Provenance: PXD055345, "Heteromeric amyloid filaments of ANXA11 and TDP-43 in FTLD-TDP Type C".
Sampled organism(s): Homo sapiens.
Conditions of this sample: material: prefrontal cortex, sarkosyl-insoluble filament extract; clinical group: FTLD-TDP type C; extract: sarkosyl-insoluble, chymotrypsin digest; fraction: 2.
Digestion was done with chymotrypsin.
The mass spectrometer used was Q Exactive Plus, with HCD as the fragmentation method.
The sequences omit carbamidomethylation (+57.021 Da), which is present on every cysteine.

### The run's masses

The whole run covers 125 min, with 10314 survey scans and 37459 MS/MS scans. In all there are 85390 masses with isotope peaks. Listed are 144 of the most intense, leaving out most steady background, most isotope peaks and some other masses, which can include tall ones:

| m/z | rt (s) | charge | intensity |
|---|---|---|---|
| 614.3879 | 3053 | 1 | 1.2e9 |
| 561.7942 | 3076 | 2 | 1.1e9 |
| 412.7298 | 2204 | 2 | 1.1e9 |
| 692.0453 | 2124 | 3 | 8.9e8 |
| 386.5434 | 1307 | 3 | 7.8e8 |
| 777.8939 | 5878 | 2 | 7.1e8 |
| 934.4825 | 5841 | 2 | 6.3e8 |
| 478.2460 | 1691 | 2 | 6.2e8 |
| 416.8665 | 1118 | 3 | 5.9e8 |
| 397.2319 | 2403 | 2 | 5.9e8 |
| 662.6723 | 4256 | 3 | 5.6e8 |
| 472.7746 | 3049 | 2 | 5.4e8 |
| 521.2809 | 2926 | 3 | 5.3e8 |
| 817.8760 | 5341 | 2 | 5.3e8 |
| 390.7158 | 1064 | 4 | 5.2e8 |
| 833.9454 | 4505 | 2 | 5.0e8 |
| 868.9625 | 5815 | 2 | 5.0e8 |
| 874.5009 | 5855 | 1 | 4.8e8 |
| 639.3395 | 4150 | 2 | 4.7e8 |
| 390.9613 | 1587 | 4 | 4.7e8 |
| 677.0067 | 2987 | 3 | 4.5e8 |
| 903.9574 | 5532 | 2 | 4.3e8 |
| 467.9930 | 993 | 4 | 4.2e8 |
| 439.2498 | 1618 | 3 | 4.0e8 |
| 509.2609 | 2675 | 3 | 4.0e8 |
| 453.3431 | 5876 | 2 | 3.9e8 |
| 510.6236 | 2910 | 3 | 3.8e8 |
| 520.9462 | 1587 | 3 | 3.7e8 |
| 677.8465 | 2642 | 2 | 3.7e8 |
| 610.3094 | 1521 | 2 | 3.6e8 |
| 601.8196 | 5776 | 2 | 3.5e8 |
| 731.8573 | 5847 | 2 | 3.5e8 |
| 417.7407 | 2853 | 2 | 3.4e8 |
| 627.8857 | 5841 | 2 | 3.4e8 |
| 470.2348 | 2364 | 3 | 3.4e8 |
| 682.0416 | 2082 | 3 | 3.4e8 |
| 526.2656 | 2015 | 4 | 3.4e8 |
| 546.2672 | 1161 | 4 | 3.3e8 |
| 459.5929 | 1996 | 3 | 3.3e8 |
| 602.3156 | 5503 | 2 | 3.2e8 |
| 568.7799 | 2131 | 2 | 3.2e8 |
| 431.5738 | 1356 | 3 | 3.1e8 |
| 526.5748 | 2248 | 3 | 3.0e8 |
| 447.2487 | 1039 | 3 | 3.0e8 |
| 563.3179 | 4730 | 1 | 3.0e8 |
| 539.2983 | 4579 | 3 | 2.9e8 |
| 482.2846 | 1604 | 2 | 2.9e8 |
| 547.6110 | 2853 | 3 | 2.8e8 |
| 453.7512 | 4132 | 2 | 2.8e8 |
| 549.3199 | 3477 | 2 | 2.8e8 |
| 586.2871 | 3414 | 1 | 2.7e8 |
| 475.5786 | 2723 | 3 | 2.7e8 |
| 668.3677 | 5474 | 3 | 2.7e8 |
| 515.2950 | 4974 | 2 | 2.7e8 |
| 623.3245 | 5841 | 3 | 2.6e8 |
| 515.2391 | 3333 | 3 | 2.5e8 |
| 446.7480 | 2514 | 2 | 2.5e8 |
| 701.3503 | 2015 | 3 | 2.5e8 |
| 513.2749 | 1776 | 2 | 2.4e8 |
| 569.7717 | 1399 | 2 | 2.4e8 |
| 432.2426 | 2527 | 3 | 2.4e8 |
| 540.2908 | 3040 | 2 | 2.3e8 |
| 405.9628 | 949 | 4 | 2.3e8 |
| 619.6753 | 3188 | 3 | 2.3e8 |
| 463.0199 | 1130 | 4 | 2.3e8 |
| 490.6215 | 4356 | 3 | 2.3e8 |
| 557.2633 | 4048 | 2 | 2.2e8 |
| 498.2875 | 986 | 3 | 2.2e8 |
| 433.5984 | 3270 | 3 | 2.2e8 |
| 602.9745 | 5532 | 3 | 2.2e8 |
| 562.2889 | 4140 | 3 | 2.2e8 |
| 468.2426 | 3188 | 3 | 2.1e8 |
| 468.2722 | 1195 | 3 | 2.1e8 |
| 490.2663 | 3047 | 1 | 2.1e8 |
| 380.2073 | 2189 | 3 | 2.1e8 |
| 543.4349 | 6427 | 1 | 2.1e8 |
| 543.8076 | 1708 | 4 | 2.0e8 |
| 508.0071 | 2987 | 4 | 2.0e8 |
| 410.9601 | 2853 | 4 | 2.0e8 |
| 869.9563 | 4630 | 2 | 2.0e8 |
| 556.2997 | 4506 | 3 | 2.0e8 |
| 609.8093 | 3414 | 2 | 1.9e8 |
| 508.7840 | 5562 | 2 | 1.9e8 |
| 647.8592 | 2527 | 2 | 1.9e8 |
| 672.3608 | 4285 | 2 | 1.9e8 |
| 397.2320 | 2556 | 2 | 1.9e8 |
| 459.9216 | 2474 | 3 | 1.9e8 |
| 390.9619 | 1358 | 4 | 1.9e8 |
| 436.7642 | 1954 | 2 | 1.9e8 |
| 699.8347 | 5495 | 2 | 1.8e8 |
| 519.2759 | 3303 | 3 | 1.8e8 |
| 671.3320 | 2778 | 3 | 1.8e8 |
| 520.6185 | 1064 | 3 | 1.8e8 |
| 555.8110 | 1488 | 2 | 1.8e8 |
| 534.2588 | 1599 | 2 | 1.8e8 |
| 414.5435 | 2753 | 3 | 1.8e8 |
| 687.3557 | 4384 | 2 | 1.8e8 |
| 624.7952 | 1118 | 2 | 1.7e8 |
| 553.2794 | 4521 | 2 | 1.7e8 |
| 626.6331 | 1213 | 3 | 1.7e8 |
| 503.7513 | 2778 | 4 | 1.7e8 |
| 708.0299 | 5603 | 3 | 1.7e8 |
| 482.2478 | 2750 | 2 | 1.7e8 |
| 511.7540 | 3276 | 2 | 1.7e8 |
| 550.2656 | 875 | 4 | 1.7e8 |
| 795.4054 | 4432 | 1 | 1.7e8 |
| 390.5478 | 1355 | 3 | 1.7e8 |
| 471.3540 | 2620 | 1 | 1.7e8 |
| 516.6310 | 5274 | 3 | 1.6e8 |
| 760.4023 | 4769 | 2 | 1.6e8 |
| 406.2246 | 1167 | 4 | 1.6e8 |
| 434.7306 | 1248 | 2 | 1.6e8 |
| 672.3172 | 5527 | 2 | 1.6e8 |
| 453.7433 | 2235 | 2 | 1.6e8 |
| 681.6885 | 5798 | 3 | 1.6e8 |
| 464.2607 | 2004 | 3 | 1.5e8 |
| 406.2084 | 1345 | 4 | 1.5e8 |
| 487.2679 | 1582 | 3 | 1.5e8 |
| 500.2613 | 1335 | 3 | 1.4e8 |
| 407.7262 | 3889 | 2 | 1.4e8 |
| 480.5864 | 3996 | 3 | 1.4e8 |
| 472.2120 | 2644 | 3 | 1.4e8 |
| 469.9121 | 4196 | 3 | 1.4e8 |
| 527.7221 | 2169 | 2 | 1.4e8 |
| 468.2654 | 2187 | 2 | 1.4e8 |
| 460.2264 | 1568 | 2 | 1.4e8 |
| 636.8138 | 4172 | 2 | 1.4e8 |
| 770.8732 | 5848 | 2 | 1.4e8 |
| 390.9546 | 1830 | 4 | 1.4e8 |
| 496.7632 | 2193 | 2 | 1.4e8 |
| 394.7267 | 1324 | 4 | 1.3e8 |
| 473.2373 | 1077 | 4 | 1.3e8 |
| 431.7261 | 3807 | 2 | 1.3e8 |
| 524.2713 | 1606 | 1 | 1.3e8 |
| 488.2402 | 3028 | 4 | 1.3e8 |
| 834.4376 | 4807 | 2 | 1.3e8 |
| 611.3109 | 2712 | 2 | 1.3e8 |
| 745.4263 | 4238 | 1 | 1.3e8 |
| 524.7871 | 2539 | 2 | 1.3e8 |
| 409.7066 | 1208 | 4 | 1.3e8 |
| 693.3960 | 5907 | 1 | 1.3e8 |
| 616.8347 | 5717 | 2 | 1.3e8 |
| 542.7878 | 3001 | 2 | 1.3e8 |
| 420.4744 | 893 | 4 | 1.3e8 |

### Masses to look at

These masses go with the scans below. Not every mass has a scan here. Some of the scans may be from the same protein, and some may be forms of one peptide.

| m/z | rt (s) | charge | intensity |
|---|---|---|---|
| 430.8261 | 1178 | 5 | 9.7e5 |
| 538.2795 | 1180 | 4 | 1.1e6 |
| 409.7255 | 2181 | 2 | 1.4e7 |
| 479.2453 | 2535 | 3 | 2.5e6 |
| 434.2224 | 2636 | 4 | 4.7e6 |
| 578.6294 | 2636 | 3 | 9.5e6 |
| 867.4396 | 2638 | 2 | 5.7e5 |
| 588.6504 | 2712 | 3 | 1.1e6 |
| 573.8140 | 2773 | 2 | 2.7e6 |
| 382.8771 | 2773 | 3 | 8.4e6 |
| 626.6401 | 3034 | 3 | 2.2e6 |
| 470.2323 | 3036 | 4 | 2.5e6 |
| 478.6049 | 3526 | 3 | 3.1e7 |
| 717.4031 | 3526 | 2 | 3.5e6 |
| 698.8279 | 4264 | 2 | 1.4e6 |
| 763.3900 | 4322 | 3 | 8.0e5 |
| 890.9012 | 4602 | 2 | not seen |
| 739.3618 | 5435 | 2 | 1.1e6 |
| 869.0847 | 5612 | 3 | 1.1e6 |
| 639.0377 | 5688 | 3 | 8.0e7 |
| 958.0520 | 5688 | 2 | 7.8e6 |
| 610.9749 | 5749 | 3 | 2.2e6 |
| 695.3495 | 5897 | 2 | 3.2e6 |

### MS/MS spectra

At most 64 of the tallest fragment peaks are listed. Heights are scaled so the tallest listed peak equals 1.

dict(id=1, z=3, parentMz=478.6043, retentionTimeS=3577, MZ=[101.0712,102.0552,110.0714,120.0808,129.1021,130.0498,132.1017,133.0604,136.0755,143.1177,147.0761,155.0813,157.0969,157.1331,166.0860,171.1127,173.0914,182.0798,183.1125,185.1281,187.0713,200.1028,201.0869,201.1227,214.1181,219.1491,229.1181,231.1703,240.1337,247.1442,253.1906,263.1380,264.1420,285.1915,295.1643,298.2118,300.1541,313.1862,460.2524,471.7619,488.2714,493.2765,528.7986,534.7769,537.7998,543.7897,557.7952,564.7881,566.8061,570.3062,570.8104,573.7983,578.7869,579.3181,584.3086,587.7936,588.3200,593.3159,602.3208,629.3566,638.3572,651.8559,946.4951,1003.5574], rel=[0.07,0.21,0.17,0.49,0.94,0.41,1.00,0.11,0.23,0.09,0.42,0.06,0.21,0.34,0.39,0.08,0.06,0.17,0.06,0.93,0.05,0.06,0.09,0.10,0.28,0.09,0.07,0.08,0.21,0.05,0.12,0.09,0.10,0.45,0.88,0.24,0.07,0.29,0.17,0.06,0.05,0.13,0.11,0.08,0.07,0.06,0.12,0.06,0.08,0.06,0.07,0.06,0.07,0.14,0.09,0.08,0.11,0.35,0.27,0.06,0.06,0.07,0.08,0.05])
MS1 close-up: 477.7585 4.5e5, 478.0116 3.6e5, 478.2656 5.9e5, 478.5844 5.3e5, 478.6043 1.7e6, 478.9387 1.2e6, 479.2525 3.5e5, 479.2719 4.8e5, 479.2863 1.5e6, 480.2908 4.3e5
Plausible peptides:
1. EKKGGKEFVEAVL | 90%
Protein: Core histone macro-H2A.1 (MACROH2A1, O75367)
Assignments: 132.1017 [y1]; 120.0808 [F immonium]; 593.3159 [b11-H2O++]; 602.3208 [b11++]; 102.0552 [a1]; 240.1337 [b2-H2O]; 493.2765 [b9-H2O++]; 557.7952 [b10-H2O++]; 231.1703 [y2]; 566.8061 [b10++]; 651.8559 [b12++]; 300.1541 [internal VEA]; 1003.5574 [b9]

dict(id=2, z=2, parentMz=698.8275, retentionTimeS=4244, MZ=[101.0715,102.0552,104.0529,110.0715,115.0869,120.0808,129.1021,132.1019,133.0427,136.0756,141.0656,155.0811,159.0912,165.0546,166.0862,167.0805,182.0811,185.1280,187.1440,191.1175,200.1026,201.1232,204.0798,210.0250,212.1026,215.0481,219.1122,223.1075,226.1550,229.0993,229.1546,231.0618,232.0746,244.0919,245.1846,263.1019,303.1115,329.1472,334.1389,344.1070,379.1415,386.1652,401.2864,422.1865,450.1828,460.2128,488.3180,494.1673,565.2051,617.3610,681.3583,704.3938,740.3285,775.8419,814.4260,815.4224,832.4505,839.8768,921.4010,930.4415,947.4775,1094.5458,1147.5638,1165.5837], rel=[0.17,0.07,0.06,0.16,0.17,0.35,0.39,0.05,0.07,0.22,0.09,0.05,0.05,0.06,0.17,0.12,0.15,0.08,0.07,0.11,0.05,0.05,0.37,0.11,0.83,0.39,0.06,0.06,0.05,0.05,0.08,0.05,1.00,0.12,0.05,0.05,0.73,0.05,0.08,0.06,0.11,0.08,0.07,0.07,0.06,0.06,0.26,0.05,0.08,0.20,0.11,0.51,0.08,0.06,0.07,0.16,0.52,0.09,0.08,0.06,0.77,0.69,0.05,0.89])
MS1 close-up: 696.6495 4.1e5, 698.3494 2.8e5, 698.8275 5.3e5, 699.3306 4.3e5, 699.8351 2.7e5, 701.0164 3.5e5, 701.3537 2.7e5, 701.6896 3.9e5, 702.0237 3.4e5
Plausible peptides:
1. ACAFDQSESRLL | 99%
Protein: Pleiotropic regulator 1 (PLRG1, O43660)
Assignments: 232.0746 [b2]; 1165.5837 [y10]; 947.4775 [y8]; 303.1115 [b3]; 1094.5458 [y9]; 832.4505 [y7]; 704.3938 [y6]; 204.0798 [a2]; 120.0808 [F immonium]; 488.3180 [y4]; 617.3610 [y5]; 101.0715 [Q immonium]; 815.4224 [y7-NH3]; 244.0919 [internal DQ]; 191.1175 [internal AF-CO]; 379.1415 [internal CAF]; 334.1389 [internal AFD]; 565.2051 [b5]; 401.2864 [y3]; 133.0427 [C(cam) immonium]; 422.1865 [a4]; 102.0552 [E immonium]; 450.1828 [b4]; 219.1122 [internal AF]; 460.2128 [internal SESR]; 245.1846 [y2]; 1147.5638 [y10-H2O]; 494.1673 [internal CAFD]; 132.1019 [y1]; 263.1019 [internal FD]

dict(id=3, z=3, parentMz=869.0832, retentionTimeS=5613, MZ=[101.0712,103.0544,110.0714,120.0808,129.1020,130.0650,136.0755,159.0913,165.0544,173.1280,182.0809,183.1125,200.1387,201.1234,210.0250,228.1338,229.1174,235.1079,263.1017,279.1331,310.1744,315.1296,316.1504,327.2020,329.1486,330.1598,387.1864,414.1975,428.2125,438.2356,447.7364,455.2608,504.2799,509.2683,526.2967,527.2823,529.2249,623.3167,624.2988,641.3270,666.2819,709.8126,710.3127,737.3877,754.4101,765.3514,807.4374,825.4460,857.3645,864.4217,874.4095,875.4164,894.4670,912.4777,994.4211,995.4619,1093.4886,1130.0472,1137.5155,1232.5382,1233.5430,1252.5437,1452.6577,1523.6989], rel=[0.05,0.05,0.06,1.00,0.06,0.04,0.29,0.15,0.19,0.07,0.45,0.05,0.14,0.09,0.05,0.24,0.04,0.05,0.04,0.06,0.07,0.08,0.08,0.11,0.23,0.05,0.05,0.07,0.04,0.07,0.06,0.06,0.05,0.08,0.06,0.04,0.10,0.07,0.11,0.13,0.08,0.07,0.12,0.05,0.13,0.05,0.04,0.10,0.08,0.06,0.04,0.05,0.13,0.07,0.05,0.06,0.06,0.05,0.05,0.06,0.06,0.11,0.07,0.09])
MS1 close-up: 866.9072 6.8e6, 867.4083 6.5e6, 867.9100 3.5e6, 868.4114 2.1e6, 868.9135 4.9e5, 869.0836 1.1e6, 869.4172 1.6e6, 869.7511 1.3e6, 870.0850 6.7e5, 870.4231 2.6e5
Plausible peptides:
1. QVVQADIASIDSDAVVHPTNTDFY | 99%
Protein: Core histone macro-H2A.1 (MACROH2A1, O75367)
Assignments: 120.0808 [F immonium]; 182.0809 [y1]; 136.0755 [Y immonium]; 228.1338 [b2]; 329.1486 [y2]; 200.1387 [a2]; 754.4101 [b7]; 641.3270 [b6]; 894.4670 [b9-H2O]; 327.2020 [b3]; 624.2988 [b6-NH3]; 529.2249 [internal PTNTD]; 825.4460 [b8]; 201.1234 [internal SI]; 857.3645 [y7]; 315.1296 [internal QAD]; 316.1504 [internal SID]; 509.2683 [b5-NH3]; 310.1744 [b3-NH3]; 912.4777 [b9]; 438.2356 [b4-NH3]; 173.1280 [internal SI-CO]; 623.3167 [b6-H2O]; 414.1975 [internal VQAD]; 110.0714 [H immonium]; 526.2967 [b5]; 455.2608 [b4]; 1093.4886 [y9]; 235.1079 [internal DF-CO]; 994.4211 [y8]; 737.3877 [b7-NH3]; 387.1864 [internal DIAS]; 183.1125 [internal SI-H2O]; 101.0712 [a1]; 1130.0472 [b22-H2O++]; 229.1174 [internal DI]; 807.4374 [b8-H2O]; 263.1017 [internal DF]; 428.2125 [internal QADI]

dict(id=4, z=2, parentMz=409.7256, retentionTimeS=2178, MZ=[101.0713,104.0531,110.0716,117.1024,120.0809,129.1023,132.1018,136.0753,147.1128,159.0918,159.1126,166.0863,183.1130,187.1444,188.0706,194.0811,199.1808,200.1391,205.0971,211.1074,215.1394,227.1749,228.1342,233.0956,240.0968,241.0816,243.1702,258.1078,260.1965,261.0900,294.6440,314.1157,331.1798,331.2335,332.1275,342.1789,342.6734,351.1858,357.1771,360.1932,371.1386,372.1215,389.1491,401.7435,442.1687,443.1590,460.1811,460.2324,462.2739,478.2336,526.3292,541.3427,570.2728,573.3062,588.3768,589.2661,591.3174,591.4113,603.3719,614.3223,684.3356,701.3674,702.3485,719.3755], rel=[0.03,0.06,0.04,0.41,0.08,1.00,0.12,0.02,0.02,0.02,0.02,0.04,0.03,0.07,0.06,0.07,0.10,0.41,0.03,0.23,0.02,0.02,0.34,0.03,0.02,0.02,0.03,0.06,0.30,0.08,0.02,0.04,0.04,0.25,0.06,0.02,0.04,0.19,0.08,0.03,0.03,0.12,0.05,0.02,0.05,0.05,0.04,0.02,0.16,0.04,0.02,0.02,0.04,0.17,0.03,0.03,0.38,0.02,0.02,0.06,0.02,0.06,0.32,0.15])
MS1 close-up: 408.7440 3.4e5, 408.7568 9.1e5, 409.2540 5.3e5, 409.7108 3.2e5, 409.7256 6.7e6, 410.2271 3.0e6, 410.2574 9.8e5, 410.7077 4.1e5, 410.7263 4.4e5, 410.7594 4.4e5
Plausible peptides:
1. VQEMAKL | 99%
Protein: Core histone macro-H2A.1 (MACROH2A1, O75367) (or a close relative)
Assignments: 200.1391 [a2]; 591.3174 [y5]; 228.1342 [b2]; 702.3485 [y6-NH3]; 260.1965 [y2]; 331.2335 [y3]; 211.1074 [b2-NH3]; 351.1858 [y6-H2O++]; 573.3062 [y5-H2O]; 462.2739 [y4]; 719.3755 [y6]; 132.1018 [y1]; 261.0900 [internal EM]; 357.1771 [b3]; 258.1078 [internal QE]; 332.1275 [internal EMA]; 701.3674 [y6-H2O]; 104.0531 [M immonium]; 389.1491 [internal QEM]; 314.1157 [internal EMA-H2O]; 331.1798 [internal MAK]; 243.1702 [y2-NH3]; 101.0713 [Q immonium]; 360.1932 [y6++]; 233.0956 [internal EM-CO]; 371.1386 [internal QEM-H2O]; 240.0968 [internal QE-H2O]

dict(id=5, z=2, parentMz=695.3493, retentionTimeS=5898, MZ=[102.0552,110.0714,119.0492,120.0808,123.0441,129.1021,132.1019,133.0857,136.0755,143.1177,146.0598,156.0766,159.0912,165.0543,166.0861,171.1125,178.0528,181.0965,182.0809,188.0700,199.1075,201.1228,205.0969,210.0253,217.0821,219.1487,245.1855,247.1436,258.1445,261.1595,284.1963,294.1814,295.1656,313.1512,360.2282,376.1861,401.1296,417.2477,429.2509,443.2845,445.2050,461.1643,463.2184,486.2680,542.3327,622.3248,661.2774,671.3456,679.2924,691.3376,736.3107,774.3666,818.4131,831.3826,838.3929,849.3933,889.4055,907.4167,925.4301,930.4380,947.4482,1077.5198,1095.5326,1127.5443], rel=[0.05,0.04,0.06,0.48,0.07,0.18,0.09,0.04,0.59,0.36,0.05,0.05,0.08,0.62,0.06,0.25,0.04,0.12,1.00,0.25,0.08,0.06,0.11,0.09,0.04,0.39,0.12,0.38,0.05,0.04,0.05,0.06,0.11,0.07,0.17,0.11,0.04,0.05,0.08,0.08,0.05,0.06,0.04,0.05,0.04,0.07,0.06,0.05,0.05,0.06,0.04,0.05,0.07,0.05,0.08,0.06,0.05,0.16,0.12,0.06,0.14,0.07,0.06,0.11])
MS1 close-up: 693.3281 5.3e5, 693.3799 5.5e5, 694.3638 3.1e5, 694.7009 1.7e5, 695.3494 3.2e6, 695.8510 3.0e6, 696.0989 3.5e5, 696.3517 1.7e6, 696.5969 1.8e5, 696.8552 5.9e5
Plausible peptides:
1. FVLFDSESIGIY | 99%
Protein: Core histone macro-H2A.1 (MACROH2A1, O75367)
Assignments: 182.0809 [y1]; 136.0755 [Y immonium]; 120.0808 [F immonium]; 219.1487 [a2]; 247.1436 [b2]; 143.1177 [internal IG-CO]; 171.1125 [internal IG]; 360.2282 [b3]; 907.4167 [b8-H2O]; 925.4301 [b8]; 376.1861 [internal LFD]; 295.1656 [y2]; 838.3929 [b7]; 622.3248 [b5]; 1077.5198 [b10-H2O]; 1095.5326 [b10]; 691.3376 [b6-H2O]; 201.1228 [internal SI]; 258.1445 [internal SIG]; 284.1963 [internal IGI]; 102.0552 [E immonium]; 463.2184 [internal LFDS]; 217.0821 [internal SE]; 261.1595 [internal LF]

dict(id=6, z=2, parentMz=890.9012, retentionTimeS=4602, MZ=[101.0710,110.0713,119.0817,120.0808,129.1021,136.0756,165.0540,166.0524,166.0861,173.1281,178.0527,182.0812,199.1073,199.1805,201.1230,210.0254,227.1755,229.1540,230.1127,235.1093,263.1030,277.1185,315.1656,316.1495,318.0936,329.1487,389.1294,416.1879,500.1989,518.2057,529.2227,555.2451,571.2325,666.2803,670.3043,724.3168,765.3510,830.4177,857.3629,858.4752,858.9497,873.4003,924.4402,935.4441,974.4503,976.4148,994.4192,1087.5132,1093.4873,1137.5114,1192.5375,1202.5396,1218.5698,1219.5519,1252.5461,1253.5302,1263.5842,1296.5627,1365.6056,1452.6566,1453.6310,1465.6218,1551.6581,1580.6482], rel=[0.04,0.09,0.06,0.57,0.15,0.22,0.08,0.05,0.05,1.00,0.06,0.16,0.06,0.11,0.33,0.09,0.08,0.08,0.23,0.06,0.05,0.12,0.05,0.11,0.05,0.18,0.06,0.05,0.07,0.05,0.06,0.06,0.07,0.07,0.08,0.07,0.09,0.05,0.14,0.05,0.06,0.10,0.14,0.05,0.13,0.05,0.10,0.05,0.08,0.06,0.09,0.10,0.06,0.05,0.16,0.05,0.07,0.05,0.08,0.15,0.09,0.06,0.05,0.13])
Relative to scan 3, the neutral mass is about 824.44 Da lighter. Shared peaks include that scan's y1, y2, y7, y8 and y9.
Plausible peptides:
1. SIDSDAVVHPTNTDFY | 99%
Protein: Core histone macro-H2A.1 (MACROH2A1, O75367)
Assignments: 173.1281 [a2]; 120.0808 [F immonium]; 201.1230 [b2]; 136.0756 [Y immonium]; 329.1487 [y2]; 182.0812 [y1]; 1452.6566 [b14]; 857.3629 [y7]; 924.4402 [b9]; 316.1495 [b3]; 994.4192 [y8]; 110.0713 [H immonium]; 670.3043 [b7-H2O]; 1093.4873 [y9]; 500.1989 [b5-H2O]; 1263.5842 [y11]; 724.3168 [y13-H2O++]; 571.2325 [b6-H2O]; 199.1073 [internal PT]; 529.2227 [internal PTNTD]; 1218.5698 [b12-H2O]; 235.1093 [internal DF-CO]; 389.1294 [internal DSDA]; 518.2057 [b5]; 263.1030 [internal DF]; 1219.5519 [b12-NH3]; 976.4148 [y8-H2O]; 318.0936 [internal DSD]

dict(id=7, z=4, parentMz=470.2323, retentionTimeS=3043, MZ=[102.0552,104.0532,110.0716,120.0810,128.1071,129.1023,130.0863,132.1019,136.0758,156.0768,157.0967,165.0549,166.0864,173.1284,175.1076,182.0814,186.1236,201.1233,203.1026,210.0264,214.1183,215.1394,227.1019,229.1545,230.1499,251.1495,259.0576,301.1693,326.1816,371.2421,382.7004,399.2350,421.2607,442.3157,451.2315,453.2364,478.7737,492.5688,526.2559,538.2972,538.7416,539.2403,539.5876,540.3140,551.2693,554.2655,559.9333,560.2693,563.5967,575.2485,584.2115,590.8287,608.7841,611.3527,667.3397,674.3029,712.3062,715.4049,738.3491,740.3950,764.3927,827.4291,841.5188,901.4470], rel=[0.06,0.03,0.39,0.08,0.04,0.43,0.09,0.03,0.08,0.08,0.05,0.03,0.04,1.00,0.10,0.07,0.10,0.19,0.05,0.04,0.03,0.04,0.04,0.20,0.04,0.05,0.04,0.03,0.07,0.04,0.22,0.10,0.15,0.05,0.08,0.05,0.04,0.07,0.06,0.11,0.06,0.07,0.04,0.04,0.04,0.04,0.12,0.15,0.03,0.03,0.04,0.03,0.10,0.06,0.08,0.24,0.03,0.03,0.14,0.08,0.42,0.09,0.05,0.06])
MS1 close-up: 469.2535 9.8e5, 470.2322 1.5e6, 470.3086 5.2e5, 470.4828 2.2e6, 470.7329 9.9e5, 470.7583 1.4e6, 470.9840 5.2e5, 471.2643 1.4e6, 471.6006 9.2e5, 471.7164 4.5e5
Plausible peptides:
1. SLTTKMDAEHPELRSY | 99%
Protein: Secernin-1 (SCRN1, Q12765)
Assignments: 173.1284 [a2]; 764.3927 [y6]; 110.0716 [H immonium]; 674.3029 [y11++]; 382.7004 [y6++]; 201.1233 [b2]; 560.2693 [y14+++ isotope]; 738.3491 [y12++]; 559.9333 [y14+++]; 538.2972 [y4]; 399.2350 [internal ELR]; 608.7841 [y10++]; 175.1076 [internal TT-CO]; 136.0758 [Y immonium]; 667.3397 [y5]; 451.2315 [y7++]; 182.0814 [y1]; 492.5688 [y12+++]; 526.2559 [y13+++]; 901.4470 [y7]; 102.0552 [E immonium]; 203.1026 [internal TT]; 551.2693 [y9++]; 230.1499 [internal TK]; 227.1019 [internal PE]; 215.1394 [internal LT]; 104.0532 [M immonium]

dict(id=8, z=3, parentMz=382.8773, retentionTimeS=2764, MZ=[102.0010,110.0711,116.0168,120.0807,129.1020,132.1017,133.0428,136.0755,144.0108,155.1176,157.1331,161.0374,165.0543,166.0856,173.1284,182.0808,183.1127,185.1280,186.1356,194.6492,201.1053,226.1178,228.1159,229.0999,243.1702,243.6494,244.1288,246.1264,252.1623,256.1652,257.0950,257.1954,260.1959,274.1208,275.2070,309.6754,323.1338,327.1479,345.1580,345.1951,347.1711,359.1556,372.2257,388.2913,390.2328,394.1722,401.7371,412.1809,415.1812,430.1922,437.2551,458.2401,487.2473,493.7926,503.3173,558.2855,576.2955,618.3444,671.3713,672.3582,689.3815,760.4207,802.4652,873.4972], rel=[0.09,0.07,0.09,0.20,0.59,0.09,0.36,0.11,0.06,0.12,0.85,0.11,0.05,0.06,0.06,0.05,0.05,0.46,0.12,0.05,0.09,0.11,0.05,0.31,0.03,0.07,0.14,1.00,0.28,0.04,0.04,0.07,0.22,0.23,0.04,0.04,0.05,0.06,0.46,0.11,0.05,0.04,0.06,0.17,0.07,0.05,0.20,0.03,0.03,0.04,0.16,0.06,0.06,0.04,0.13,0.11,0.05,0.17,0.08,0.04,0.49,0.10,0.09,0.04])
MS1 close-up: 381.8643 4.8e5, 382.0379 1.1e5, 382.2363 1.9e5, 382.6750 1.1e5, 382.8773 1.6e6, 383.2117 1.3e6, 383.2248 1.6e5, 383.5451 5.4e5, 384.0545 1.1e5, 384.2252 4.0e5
Plausible peptides:
1. CLALADDKKL | 99%
Protein: Core histone macro-H2A.1 (MACROH2A1, O75367)
Assignments: 246.1264 [a2]; 157.1331 [internal LA-CO]; 689.3815 [y6]; 185.1280 [internal LA]; 345.1580 [b3]; 133.0428 [a1]; 252.1623 [y4++]; 274.1208 [b2]; 260.1959 [y2]; 401.7371 [y7++]; 618.3444 [y5]; 388.2913 [y3]; 437.2551 [y8++]; 244.1288 [internal DK]; 503.3173 [y4]; 186.1356 [y3-NH3++]; 345.1951 [y6++]; 802.4652 [y7]; 132.1017 [y1]; 671.3713 [y6-H2O]; 243.6494 [y4-NH3++]; 257.1954 [internal KK]; 458.2401 [b4]; 372.2257 [internal DKK]; 487.2473 [internal DDKK]; 327.1479 [b3-H2O]; 194.6492 [y3++]; 430.1922 [internal ADDK]; 672.3582 [y6-NH3]; 493.7926 [y9++]; 873.4972 [y8]; 359.1556 [internal DDK]; 256.1652 [internal ALA]; 309.6754 [y5++]; 243.1702 [y2-NH3]; 415.1812 [internal LADD]

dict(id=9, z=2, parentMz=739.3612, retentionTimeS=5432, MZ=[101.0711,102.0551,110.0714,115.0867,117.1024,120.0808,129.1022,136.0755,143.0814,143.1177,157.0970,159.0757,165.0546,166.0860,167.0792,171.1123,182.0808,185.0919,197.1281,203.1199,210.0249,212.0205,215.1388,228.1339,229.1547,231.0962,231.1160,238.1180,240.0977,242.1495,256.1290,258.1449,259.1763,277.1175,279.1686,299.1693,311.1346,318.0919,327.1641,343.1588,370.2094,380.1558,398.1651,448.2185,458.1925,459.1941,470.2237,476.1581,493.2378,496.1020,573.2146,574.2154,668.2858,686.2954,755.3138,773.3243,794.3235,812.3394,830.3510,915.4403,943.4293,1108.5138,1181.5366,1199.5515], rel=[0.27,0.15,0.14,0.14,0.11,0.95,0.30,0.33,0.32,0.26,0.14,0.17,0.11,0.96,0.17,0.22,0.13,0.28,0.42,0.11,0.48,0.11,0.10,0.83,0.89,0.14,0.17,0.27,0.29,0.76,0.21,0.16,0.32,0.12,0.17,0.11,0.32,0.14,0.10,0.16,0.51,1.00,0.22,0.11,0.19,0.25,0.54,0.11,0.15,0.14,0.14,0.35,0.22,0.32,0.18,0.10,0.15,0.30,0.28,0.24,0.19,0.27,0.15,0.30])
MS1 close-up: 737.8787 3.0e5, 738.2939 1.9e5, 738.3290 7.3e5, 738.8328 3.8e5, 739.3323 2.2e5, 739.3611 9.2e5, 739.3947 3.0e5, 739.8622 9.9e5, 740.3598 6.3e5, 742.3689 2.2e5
Plausible peptides:
1. AAVQPGSLDSESGIF | 90%
Protein: Pleiotropic regulator 1 (PLRG1, O43660)
Assignments: 166.0860 [y1]; 120.0808 [F immonium]; 242.1495 [b3]; 470.2237 [internal PGSLD]; 370.2094 [b4]; 143.0814 [b2]; 1199.5515 [b13]; 101.0711 [Q immonium]; 1108.5138 [y11]; 279.1686 [y2]; 258.1449 [internal GSL]; 1181.5366 [b13-H2O]; 102.0551 [E immonium]; 115.0867 [a2]; 299.1693 [internal AVQ]

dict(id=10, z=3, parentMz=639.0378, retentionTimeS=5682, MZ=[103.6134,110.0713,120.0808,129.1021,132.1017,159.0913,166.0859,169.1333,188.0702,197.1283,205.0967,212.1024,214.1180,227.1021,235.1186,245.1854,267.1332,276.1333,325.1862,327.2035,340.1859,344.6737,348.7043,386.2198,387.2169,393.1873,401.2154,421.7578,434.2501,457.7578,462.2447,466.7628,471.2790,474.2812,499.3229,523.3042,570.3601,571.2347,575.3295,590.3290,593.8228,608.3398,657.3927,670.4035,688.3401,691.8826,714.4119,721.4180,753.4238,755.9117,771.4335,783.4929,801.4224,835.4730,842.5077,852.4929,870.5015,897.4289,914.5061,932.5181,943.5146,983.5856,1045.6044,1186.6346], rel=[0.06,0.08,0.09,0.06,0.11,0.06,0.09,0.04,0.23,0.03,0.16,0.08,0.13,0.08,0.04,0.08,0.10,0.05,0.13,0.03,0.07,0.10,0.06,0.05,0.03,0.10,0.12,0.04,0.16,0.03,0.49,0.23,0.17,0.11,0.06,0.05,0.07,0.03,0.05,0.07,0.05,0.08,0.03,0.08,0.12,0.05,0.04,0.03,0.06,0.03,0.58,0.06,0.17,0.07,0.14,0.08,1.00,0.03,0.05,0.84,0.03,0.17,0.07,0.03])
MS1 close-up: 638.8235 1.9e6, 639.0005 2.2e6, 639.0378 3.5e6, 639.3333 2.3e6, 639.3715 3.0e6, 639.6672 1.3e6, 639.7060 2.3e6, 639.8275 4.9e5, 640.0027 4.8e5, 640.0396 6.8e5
Plausible peptides:
1. KGVTIASGGVLPNIHPELL | 99%
Protein: Core histone macro-H2A.1 (MACROH2A1, O75367)
Assignments: 870.5015 [b10]; 932.5181 [y8]; 771.4335 [b9]; 462.2447 [internal PNIH]; 466.7628 [y8++]; 983.5856 [b11]; 471.2790 [y4]; 842.5077 [a10]; 214.1180 [internal GGV]; 325.1862 [internal LPN]; 688.3401 [internal PNIHPE]; 132.1017 [y1]; 245.1854 [y2]; 110.0713 [H immonium]; 227.1021 [internal PE]; 852.4929 [b10-H2O]; 608.3398 [y5]; 212.1024 [internal PN]; 1045.6044 [y9]; 340.1859 [internal PEL]; 570.3601 [b6]; 590.3290 [y5-H2O]; 835.4730 [y7]; 499.3229 [b5]; 348.7043 [b8-H2O++]; 753.4238 [b9-H2O]; 523.3042 [y9++]; 386.2198 [b9++]; 914.5061 [y8-H2O]; 714.4119 [b8]; 235.1186 [internal HP]; 657.3927 [b7]; 327.2035 [internal GGVL]; 457.7578 [y8-H2O++]; 721.4180 [y6]

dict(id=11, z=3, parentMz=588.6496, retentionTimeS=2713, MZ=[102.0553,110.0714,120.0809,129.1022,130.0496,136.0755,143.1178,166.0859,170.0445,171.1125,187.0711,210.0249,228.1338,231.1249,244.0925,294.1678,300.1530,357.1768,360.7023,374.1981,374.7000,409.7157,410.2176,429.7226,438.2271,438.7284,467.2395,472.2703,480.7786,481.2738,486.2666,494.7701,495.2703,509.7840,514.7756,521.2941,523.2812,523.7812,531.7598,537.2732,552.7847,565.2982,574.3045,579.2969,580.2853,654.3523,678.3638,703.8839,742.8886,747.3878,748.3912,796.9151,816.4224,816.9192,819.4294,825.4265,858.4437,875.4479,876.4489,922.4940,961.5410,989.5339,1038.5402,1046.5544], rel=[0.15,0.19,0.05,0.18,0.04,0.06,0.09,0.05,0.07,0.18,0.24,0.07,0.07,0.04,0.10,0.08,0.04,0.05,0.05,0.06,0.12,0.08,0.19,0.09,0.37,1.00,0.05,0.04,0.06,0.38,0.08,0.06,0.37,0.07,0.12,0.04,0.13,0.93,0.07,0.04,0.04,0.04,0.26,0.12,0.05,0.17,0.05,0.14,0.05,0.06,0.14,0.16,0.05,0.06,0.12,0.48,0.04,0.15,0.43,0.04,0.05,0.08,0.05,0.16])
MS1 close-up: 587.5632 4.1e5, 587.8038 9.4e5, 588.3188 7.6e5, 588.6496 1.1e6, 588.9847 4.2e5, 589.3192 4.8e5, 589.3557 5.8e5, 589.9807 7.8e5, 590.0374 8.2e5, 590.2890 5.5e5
Plausible peptides:
1. IGGEVGNTLEKKGGKEF via the M+1 peak | 99%
Protein: Core histone macro-H2A.1 (MACROH2A1, O75367)
Assignments: 825.4265 [y16++]; 171.1125 [b2]; 654.3523 [y12++]; 796.9151 [y15++]; 102.0553 [E immonium]; 703.8839 [y13++]; 244.0925 [internal GGE]; 143.1178 [a2]; 509.7840 [y9-NH3++]; 228.1338 [b3]; 816.9192 [y16-NH3++]; 166.0859 [y1]; 816.4224 [y16-H2O++]; 357.1768 [b4]; 120.0809 [F immonium]; 922.4940 [y8]

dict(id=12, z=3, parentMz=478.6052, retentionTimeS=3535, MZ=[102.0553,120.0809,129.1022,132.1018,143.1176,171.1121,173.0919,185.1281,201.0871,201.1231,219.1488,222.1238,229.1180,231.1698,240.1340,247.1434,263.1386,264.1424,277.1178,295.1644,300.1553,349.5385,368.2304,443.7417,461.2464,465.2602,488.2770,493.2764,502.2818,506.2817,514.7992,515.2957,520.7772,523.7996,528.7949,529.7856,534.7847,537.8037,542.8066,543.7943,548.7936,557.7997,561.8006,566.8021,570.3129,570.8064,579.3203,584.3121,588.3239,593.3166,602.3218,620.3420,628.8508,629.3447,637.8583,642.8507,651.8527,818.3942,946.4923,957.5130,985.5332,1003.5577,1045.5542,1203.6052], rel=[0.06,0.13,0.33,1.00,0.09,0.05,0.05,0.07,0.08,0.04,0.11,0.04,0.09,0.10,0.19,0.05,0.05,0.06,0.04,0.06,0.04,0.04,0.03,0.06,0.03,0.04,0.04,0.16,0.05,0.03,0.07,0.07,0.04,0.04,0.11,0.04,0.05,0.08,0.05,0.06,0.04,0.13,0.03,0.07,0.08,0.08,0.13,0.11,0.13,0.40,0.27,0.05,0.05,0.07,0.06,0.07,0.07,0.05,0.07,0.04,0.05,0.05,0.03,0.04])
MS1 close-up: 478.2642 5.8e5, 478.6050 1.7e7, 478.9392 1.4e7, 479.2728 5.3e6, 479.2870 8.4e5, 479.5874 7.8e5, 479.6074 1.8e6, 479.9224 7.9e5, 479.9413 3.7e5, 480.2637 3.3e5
Same precursor as scan 1. Recurring here: scan 1's b9, b10++, b11++, b12++, y1 and y2.
Plausible peptides:
1. EKKGGKEFVEAVL | 90%
Protein: Core histone macro-H2A.1 (MACROH2A1, O75367)
Assignments: 132.1018 [y1]; 593.3166 [b11-H2O++]; 602.3218 [b11++]; 240.1340 [b2-H2O]; 493.2764 [b9-H2O++]; 120.0809 [F immonium]; 557.7997 [b10-H2O++]; 219.1488 [internal FV-CO]; 231.1698 [y2]; 143.1176 [internal AV-CO]; 229.1180 [internal VE]; 201.0871 [internal EA]; 566.8021 [b10++]; 642.8507 [b12-H2O++]; 651.8527 [b12++]; 443.7417 [b8-H2O++]; 102.0553 [a1]; 502.2818 [b9++]; 1003.5577 [b9]; 171.1121 [internal AV]; 173.0919 [internal EA-CO]; 247.1434 [internal FV]; 201.1231 [internal VE-CO]; 277.1178 [internal EF]; 300.1553 [internal VEA]; 368.2304 [b3-H2O]

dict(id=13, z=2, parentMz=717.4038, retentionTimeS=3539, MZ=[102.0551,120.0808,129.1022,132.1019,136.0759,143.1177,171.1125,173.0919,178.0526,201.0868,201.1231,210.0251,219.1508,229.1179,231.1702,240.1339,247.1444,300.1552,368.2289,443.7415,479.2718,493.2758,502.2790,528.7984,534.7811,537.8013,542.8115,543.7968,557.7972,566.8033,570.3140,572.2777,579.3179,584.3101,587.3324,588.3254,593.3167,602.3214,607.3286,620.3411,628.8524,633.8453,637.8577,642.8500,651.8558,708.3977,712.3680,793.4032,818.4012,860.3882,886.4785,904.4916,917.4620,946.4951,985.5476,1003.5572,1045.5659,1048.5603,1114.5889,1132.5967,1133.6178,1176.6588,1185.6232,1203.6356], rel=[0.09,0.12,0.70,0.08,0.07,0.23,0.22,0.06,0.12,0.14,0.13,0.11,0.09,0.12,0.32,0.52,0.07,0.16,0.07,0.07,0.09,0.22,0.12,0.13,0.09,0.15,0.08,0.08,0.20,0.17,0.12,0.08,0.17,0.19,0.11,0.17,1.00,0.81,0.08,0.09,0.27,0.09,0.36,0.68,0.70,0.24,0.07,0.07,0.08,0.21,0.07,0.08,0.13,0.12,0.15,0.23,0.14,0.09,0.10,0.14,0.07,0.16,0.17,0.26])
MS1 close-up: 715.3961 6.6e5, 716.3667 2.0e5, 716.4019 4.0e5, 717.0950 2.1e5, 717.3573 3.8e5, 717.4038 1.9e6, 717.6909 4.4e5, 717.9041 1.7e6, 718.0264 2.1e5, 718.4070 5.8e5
The same neutral mass as scan 12, in a different charge state and at about the same time. Recurring here: scan 12's b9, b9++, b10++, b11++, b12++, y1 and y2.
Plausible peptides:
1. EKKGGKEFVEAVL | 99%
Protein: Core histone macro-H2A.1 (MACROH2A1, O75367)
Assignments: 593.3167 [b11-H2O++]; 602.3214 [b11++]; 651.8558 [b12++]; 642.8500 [b12-H2O++]; 240.1339 [b2-H2O]; 231.1702 [y2]; 1203.6356 [b11]; 708.3977 [parent-H2O++]; 143.1177 [internal AV-CO]; 1003.5572 [b9]; 493.2758 [b9-H2O++]; 171.1125 [internal AV]; 557.7972 [b10-H2O++]; 566.8033 [b10++]; 1185.6232 [b11-H2O]; 1176.6588 [y11]; 300.1552 [internal VEA]; 985.5476 [b9-H2O]; 201.0868 [internal EA]; 1132.5967 [b10]; 201.1231 [internal VE-CO]; 120.0808 [F immonium]; 502.2790 [b9++]; 229.1179 [internal VE]; 1114.5889 [b10-H2O]; 102.0551 [a1]; 219.1508 [internal FV-CO]; 1048.5603 [y10]; 904.4916 [b8]; 132.1019 [y1]; 247.1444 [internal FV]; 886.4785 [b8-H2O]; 368.2289 [b3-H2O]; 443.7415 [b8-H2O++]; 173.0919 [internal EA-CO]

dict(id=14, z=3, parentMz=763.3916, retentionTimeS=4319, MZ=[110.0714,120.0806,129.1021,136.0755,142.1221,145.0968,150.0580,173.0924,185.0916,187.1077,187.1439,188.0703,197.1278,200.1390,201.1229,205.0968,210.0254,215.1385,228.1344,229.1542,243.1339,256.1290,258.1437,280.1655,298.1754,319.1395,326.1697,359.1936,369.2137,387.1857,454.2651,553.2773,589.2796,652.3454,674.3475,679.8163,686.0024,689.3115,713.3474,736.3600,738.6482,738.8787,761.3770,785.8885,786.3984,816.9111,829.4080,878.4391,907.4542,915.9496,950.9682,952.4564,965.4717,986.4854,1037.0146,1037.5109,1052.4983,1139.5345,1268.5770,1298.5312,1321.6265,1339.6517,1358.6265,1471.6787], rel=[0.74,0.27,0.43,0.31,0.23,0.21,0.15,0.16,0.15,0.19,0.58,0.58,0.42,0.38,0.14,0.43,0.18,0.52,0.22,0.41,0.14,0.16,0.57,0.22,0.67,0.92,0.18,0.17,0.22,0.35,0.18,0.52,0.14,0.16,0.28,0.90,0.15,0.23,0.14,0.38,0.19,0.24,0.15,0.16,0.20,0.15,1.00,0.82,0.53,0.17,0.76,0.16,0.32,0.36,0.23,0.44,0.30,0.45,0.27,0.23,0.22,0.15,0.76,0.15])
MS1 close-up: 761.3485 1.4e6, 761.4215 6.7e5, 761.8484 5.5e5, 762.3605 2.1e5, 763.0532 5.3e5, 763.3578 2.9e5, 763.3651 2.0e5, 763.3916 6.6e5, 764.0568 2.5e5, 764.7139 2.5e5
Plausible peptides:
1. LTTASGVSVLPQNRSSPCIHY via the M+1 peak | 99%
Protein: Secernin-1 (SCRN1, Q12765)
Assignments: 829.4080 [y14++]; 319.1395 [y2]; 679.8163 [y11++]; 1358.6265 [y11]; 950.9682 [y17++]; 110.0714 [H immonium]; 298.1754 [b3-H2O]; 187.1439 [a2]; 907.4542 [y16++]; 215.1385 [b2]; 1037.5109 [y19++ isotope]; 197.1278 [b2-H2O]; 736.3600 [y12++]; 986.4854 [y18++]; 136.0755 [Y immonium]; 1037.0146 [y19++]; 689.3115 [y5]; 369.2137 [b4-H2O]; 145.0968 [internal TA-CO]; 187.1077 [internal VS]; 173.0924 [internal TA]; 785.8885 [y13++]; 185.0916 [internal SP]

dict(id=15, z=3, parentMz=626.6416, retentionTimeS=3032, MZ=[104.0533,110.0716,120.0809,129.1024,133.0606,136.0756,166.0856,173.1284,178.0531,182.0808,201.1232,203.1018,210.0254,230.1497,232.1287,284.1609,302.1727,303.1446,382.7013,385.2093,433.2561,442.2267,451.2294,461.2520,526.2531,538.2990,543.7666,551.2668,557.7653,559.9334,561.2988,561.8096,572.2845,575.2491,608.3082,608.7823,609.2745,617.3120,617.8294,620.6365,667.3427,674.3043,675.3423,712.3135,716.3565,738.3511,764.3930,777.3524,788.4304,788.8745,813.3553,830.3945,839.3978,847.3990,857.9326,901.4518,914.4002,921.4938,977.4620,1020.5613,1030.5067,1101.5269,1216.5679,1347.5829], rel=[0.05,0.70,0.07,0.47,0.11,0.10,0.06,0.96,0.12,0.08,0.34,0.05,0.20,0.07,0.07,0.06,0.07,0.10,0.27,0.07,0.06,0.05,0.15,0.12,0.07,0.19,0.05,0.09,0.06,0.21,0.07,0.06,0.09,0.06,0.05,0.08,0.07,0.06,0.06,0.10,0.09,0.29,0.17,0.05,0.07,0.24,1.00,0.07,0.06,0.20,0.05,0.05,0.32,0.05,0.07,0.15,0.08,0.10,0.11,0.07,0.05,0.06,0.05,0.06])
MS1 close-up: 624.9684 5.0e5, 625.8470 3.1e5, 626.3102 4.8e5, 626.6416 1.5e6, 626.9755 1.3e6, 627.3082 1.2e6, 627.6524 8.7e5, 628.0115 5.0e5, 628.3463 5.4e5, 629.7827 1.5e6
The same neutral mass as scan 7, at another charge and at about the same time. Recurring here: that scan's y7, y7++, y9++, y10++, y11++, y12++, y13+++ and y14+++.
Plausible peptides:
1. SLTTKMDAEHPELRSY | 99%
Protein: Secernin-1 (SCRN1, Q12765)
Assignments: 764.3930 [y6]; 173.1284 [a2]; 110.0716 [H immonium]; 201.1232 [b2]; 839.3978 [y14++]; 674.3043 [y11++]; 382.7013 [y6++]; 738.3511 [y12++]; 559.9334 [y14+++]; 788.8745 [y13++]; 538.2990 [y4]; 451.2294 [y7++]; 901.4518 [y7]; 977.4620 [b9]; 136.0756 [Y immonium]; 620.6365 [parent-H2O+++]; 551.2668 [y9++]; 667.3427 [y5]; 182.0808 [y1]; 608.7823 [y10++]; 230.1497 [internal TK]; 302.1727 [b3]; 385.2093 [b4-H2O]; 526.2531 [y13+++]; 284.1609 [b3-H2O]; 557.7653 [b10++]; 1101.5269 [y9]; 1216.5679 [y10]; 104.0533 [M immonium]; 203.1018 [internal TT]; 442.2267 [y7-H2O++]

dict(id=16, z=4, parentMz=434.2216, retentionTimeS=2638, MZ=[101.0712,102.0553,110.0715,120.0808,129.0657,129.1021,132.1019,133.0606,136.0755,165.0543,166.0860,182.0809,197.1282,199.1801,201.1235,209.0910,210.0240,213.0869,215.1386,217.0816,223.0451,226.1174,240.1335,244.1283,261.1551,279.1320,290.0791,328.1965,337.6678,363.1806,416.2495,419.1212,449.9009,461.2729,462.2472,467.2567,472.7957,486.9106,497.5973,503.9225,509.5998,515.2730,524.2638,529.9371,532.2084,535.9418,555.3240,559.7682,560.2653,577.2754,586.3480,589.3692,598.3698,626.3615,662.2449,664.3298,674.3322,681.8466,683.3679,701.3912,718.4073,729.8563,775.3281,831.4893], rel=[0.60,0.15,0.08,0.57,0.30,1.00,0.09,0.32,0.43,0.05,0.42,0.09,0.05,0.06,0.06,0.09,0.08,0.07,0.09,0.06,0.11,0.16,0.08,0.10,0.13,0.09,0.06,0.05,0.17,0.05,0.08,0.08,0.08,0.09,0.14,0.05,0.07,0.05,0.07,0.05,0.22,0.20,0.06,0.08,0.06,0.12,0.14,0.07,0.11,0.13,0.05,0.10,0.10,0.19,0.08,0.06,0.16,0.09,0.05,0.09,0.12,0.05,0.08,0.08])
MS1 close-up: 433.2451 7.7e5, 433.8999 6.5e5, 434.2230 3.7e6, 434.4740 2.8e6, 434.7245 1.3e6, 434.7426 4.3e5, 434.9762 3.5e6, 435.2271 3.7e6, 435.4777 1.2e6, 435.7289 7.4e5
Plausible peptides:
1. GADKCEELLEKTVKN | 99%
Protein: Core histone macro-H2A.1 (MACROH2A1, O75367)
Assignments: 101.0712 [a2]; 133.0606 [y1]; 129.0657 [b2]; 102.0553 [E immonium]; 261.1551 [y2]; 718.4073 [y6]; 535.9418 [y13+++]; 244.1283 [y2-NH3]; 589.3692 [y5]; 461.2729 [y4]; 681.8466 [y11++]; 701.3912 [y6-NH3]; 831.4893 [y7]; 419.1212 [internal CEE]; 416.2495 [y7++]; 497.5973 [y12+++]; 472.7957 [y8++]; 532.2084 [b5]; 197.1282 [y5+++]

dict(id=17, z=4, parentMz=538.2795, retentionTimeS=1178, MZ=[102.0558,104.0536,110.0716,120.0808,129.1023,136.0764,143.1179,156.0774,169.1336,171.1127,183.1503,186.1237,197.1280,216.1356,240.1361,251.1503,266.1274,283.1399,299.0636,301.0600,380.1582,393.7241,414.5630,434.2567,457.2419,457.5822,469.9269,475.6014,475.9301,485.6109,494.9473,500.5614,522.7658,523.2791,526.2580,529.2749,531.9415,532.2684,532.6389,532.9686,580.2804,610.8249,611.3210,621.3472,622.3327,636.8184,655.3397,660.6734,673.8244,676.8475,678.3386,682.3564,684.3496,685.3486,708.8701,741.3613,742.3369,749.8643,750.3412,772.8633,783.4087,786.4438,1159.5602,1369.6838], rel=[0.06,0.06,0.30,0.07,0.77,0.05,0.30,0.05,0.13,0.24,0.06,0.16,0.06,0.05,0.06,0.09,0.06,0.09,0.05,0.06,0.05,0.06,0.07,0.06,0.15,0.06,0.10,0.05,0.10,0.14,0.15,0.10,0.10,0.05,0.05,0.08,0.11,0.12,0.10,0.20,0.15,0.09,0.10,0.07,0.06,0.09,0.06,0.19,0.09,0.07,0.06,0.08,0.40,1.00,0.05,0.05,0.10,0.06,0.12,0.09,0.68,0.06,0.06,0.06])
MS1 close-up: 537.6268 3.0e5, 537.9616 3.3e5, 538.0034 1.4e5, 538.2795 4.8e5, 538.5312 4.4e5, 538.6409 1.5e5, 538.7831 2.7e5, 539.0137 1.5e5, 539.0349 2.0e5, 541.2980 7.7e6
Plausible peptides:
1. VADNGKPVPLDEESHKRKM | 99%
Protein: Pleiotropic regulator 1 (PLRG1, O43660)
Assignments: 685.3486 [y11++]; 783.4087 [y13++]; 684.3496 [y18+++]; 110.0716 [H immonium]; 143.1179 [a2]; 171.1127 [b2]; 660.6734 [y17+++]; 186.1237 [internal GK]; 580.2804 [y9++]; 457.2419 [y11+++]; 169.1336 [internal PV-CO]; 522.7658 [y8++]; 636.8184 [y10++]; 673.8244 [b13-H2O++]; 682.3564 [b7]; 676.8475 [y11-NH3++]; 197.1280 [internal PV]; 393.7241 [y6++]; 622.3327 [y16+++]; 786.4438 [y6]; 104.0536 [M immonium]; 1159.5602 [y9]; 102.0558 [E immonium]; 1369.6838 [y11]; 434.2567 [y3]

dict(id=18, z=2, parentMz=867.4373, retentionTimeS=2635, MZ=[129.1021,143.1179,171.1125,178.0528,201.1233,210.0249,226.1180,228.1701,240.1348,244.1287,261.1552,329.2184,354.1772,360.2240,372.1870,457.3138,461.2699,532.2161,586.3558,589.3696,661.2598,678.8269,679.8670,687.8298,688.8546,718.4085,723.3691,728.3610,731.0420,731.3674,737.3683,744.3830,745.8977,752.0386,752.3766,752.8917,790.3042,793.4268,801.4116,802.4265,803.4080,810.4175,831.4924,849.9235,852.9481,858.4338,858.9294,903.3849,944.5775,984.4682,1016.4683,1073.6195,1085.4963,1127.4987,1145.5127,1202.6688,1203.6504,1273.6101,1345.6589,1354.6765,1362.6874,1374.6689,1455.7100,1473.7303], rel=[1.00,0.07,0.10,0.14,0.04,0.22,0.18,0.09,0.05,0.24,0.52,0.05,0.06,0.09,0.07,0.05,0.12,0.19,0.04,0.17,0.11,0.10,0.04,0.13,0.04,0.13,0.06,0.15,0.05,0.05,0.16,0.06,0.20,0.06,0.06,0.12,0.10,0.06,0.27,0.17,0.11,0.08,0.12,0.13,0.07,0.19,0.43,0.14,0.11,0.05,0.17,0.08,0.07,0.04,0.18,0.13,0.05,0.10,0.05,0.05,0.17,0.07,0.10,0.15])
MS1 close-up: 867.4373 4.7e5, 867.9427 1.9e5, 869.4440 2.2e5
The same neutral mass as scan 16, in a different charge state and at about the same time. Recurring here: scan 16's b5, y2, y4, y5, y6 and y7.
Plausible peptides:
1. GADKCEELLEKTVKN | 99%
Protein: Core histone macro-H2A.1 (MACROH2A1, O75367)
Assignments: 261.1552 [y2]; 858.9294 [parent-NH3++]; 801.4116 [b14++]; 244.1287 [y2-NH3]; 745.8977 [y12++]; 532.2161 [b5]; 858.4338 [parent-H2O++]; 1145.5127 [b10]; 589.3696 [y5]; 1016.4683 [b9]; 1362.6874 [y11]; 737.3683 [b13++]; 728.3610 [b13-H2O++]; 1473.7303 [b13]; 903.3849 [b8]; 718.4085 [y6]; 1202.6688 [y10]; 687.8298 [b12++]; 831.4924 [y7]; 461.2699 [y4]; 661.2598 [b6]; 803.4080 [y13++]; 944.5775 [y8]; 678.8269 [b12-H2O++]; 1273.6101 [b11]; 1455.7100 [b13-H2O]; 790.3042 [b7]; 360.2240 [y3]; 228.1701 [internal VK]; 1073.6195 [y9]; 1374.6689 [b12]; 372.1870 [b4]; 354.1772 [b4-H2O]; 329.2184 [internal KTV]; 457.3138 [internal KTVK]; 1345.6589 [y11-NH3]; 201.1233 [internal TV]; 1127.4987 [b10-H2O]

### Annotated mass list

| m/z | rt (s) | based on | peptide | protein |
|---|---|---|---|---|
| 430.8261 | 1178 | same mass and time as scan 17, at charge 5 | VADNGKPVPLDEESHKRKM | PLRG1 |
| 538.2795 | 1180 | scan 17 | VADNGKPVPLDEESHKRKM | PLRG1 |
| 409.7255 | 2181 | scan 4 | VQEMAKL | MACROH2A1 (or a close relative) |
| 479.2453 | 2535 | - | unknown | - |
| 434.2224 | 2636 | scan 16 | GADKCEELLEKTVKN | MACROH2A1 |
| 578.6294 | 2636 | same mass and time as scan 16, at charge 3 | GADKCEELLEKTVKN | MACROH2A1 |
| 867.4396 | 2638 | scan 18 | GADKCEELLEKTVKN | MACROH2A1 |
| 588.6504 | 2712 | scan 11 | IGGEVGNTLEKKGGKEF via the M+1 peak | MACROH2A1 |
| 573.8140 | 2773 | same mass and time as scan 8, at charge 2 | CLALADDKKL | MACROH2A1 |
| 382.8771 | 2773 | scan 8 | CLALADDKKL | MACROH2A1 |
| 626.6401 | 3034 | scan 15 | SLTTKMDAEHPELRSY | SCRN1 |
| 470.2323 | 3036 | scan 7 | SLTTKMDAEHPELRSY | SCRN1 |
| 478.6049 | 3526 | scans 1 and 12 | EKKGGKEFVEAVL | MACROH2A1 |
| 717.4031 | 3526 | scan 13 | EKKGGKEFVEAVL | MACROH2A1 |
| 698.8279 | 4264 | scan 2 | ACAFDQSESRLL | PLRG1 |
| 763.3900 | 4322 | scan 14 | LTTASGVSVLPQNRSSPCIHY via the M+1 peak | SCRN1 |
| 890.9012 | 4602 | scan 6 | SIDSDAVVHPTNTDFY | MACROH2A1 |
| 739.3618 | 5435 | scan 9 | AAVQPGSLDSESGIF | PLRG1 |
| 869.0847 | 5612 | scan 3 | QVVQADIASIDSDAVVHPTNTDFY | MACROH2A1 |
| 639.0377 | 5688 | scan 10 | KGVTIASGGVLPNIHPELL | MACROH2A1 |
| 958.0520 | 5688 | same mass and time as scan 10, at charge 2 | KGVTIASGGVLPNIHPELL | MACROH2A1 |
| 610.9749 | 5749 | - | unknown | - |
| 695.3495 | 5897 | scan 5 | FVLFDSESIGIY | MACROH2A1 |

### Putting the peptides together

- Scans 1, 3, 4, 5, 6, 8, 10, 11, 12, 13, 16 and 18: 9 peptides of Core histone macro-H2A.1 (MACROH2A1, O75367). These scans cover residues 96-114, 198-243, 279-303 and 348-366 of its 369 residues. 1 of the peptides could also come from a close relative.
- Scans 2, 9 and 17: 3 peptides of Pleiotropic regulator 1 (PLRG1, O43660). These scans cover residues 26-44 and 452-478 of its 514 residues.
- Scans 7, 14 and 15: 2 peptides of Secernin-1 (SCRN1, Q12765). These scans cover residues 192-207 and 273-293 of its 414 residues.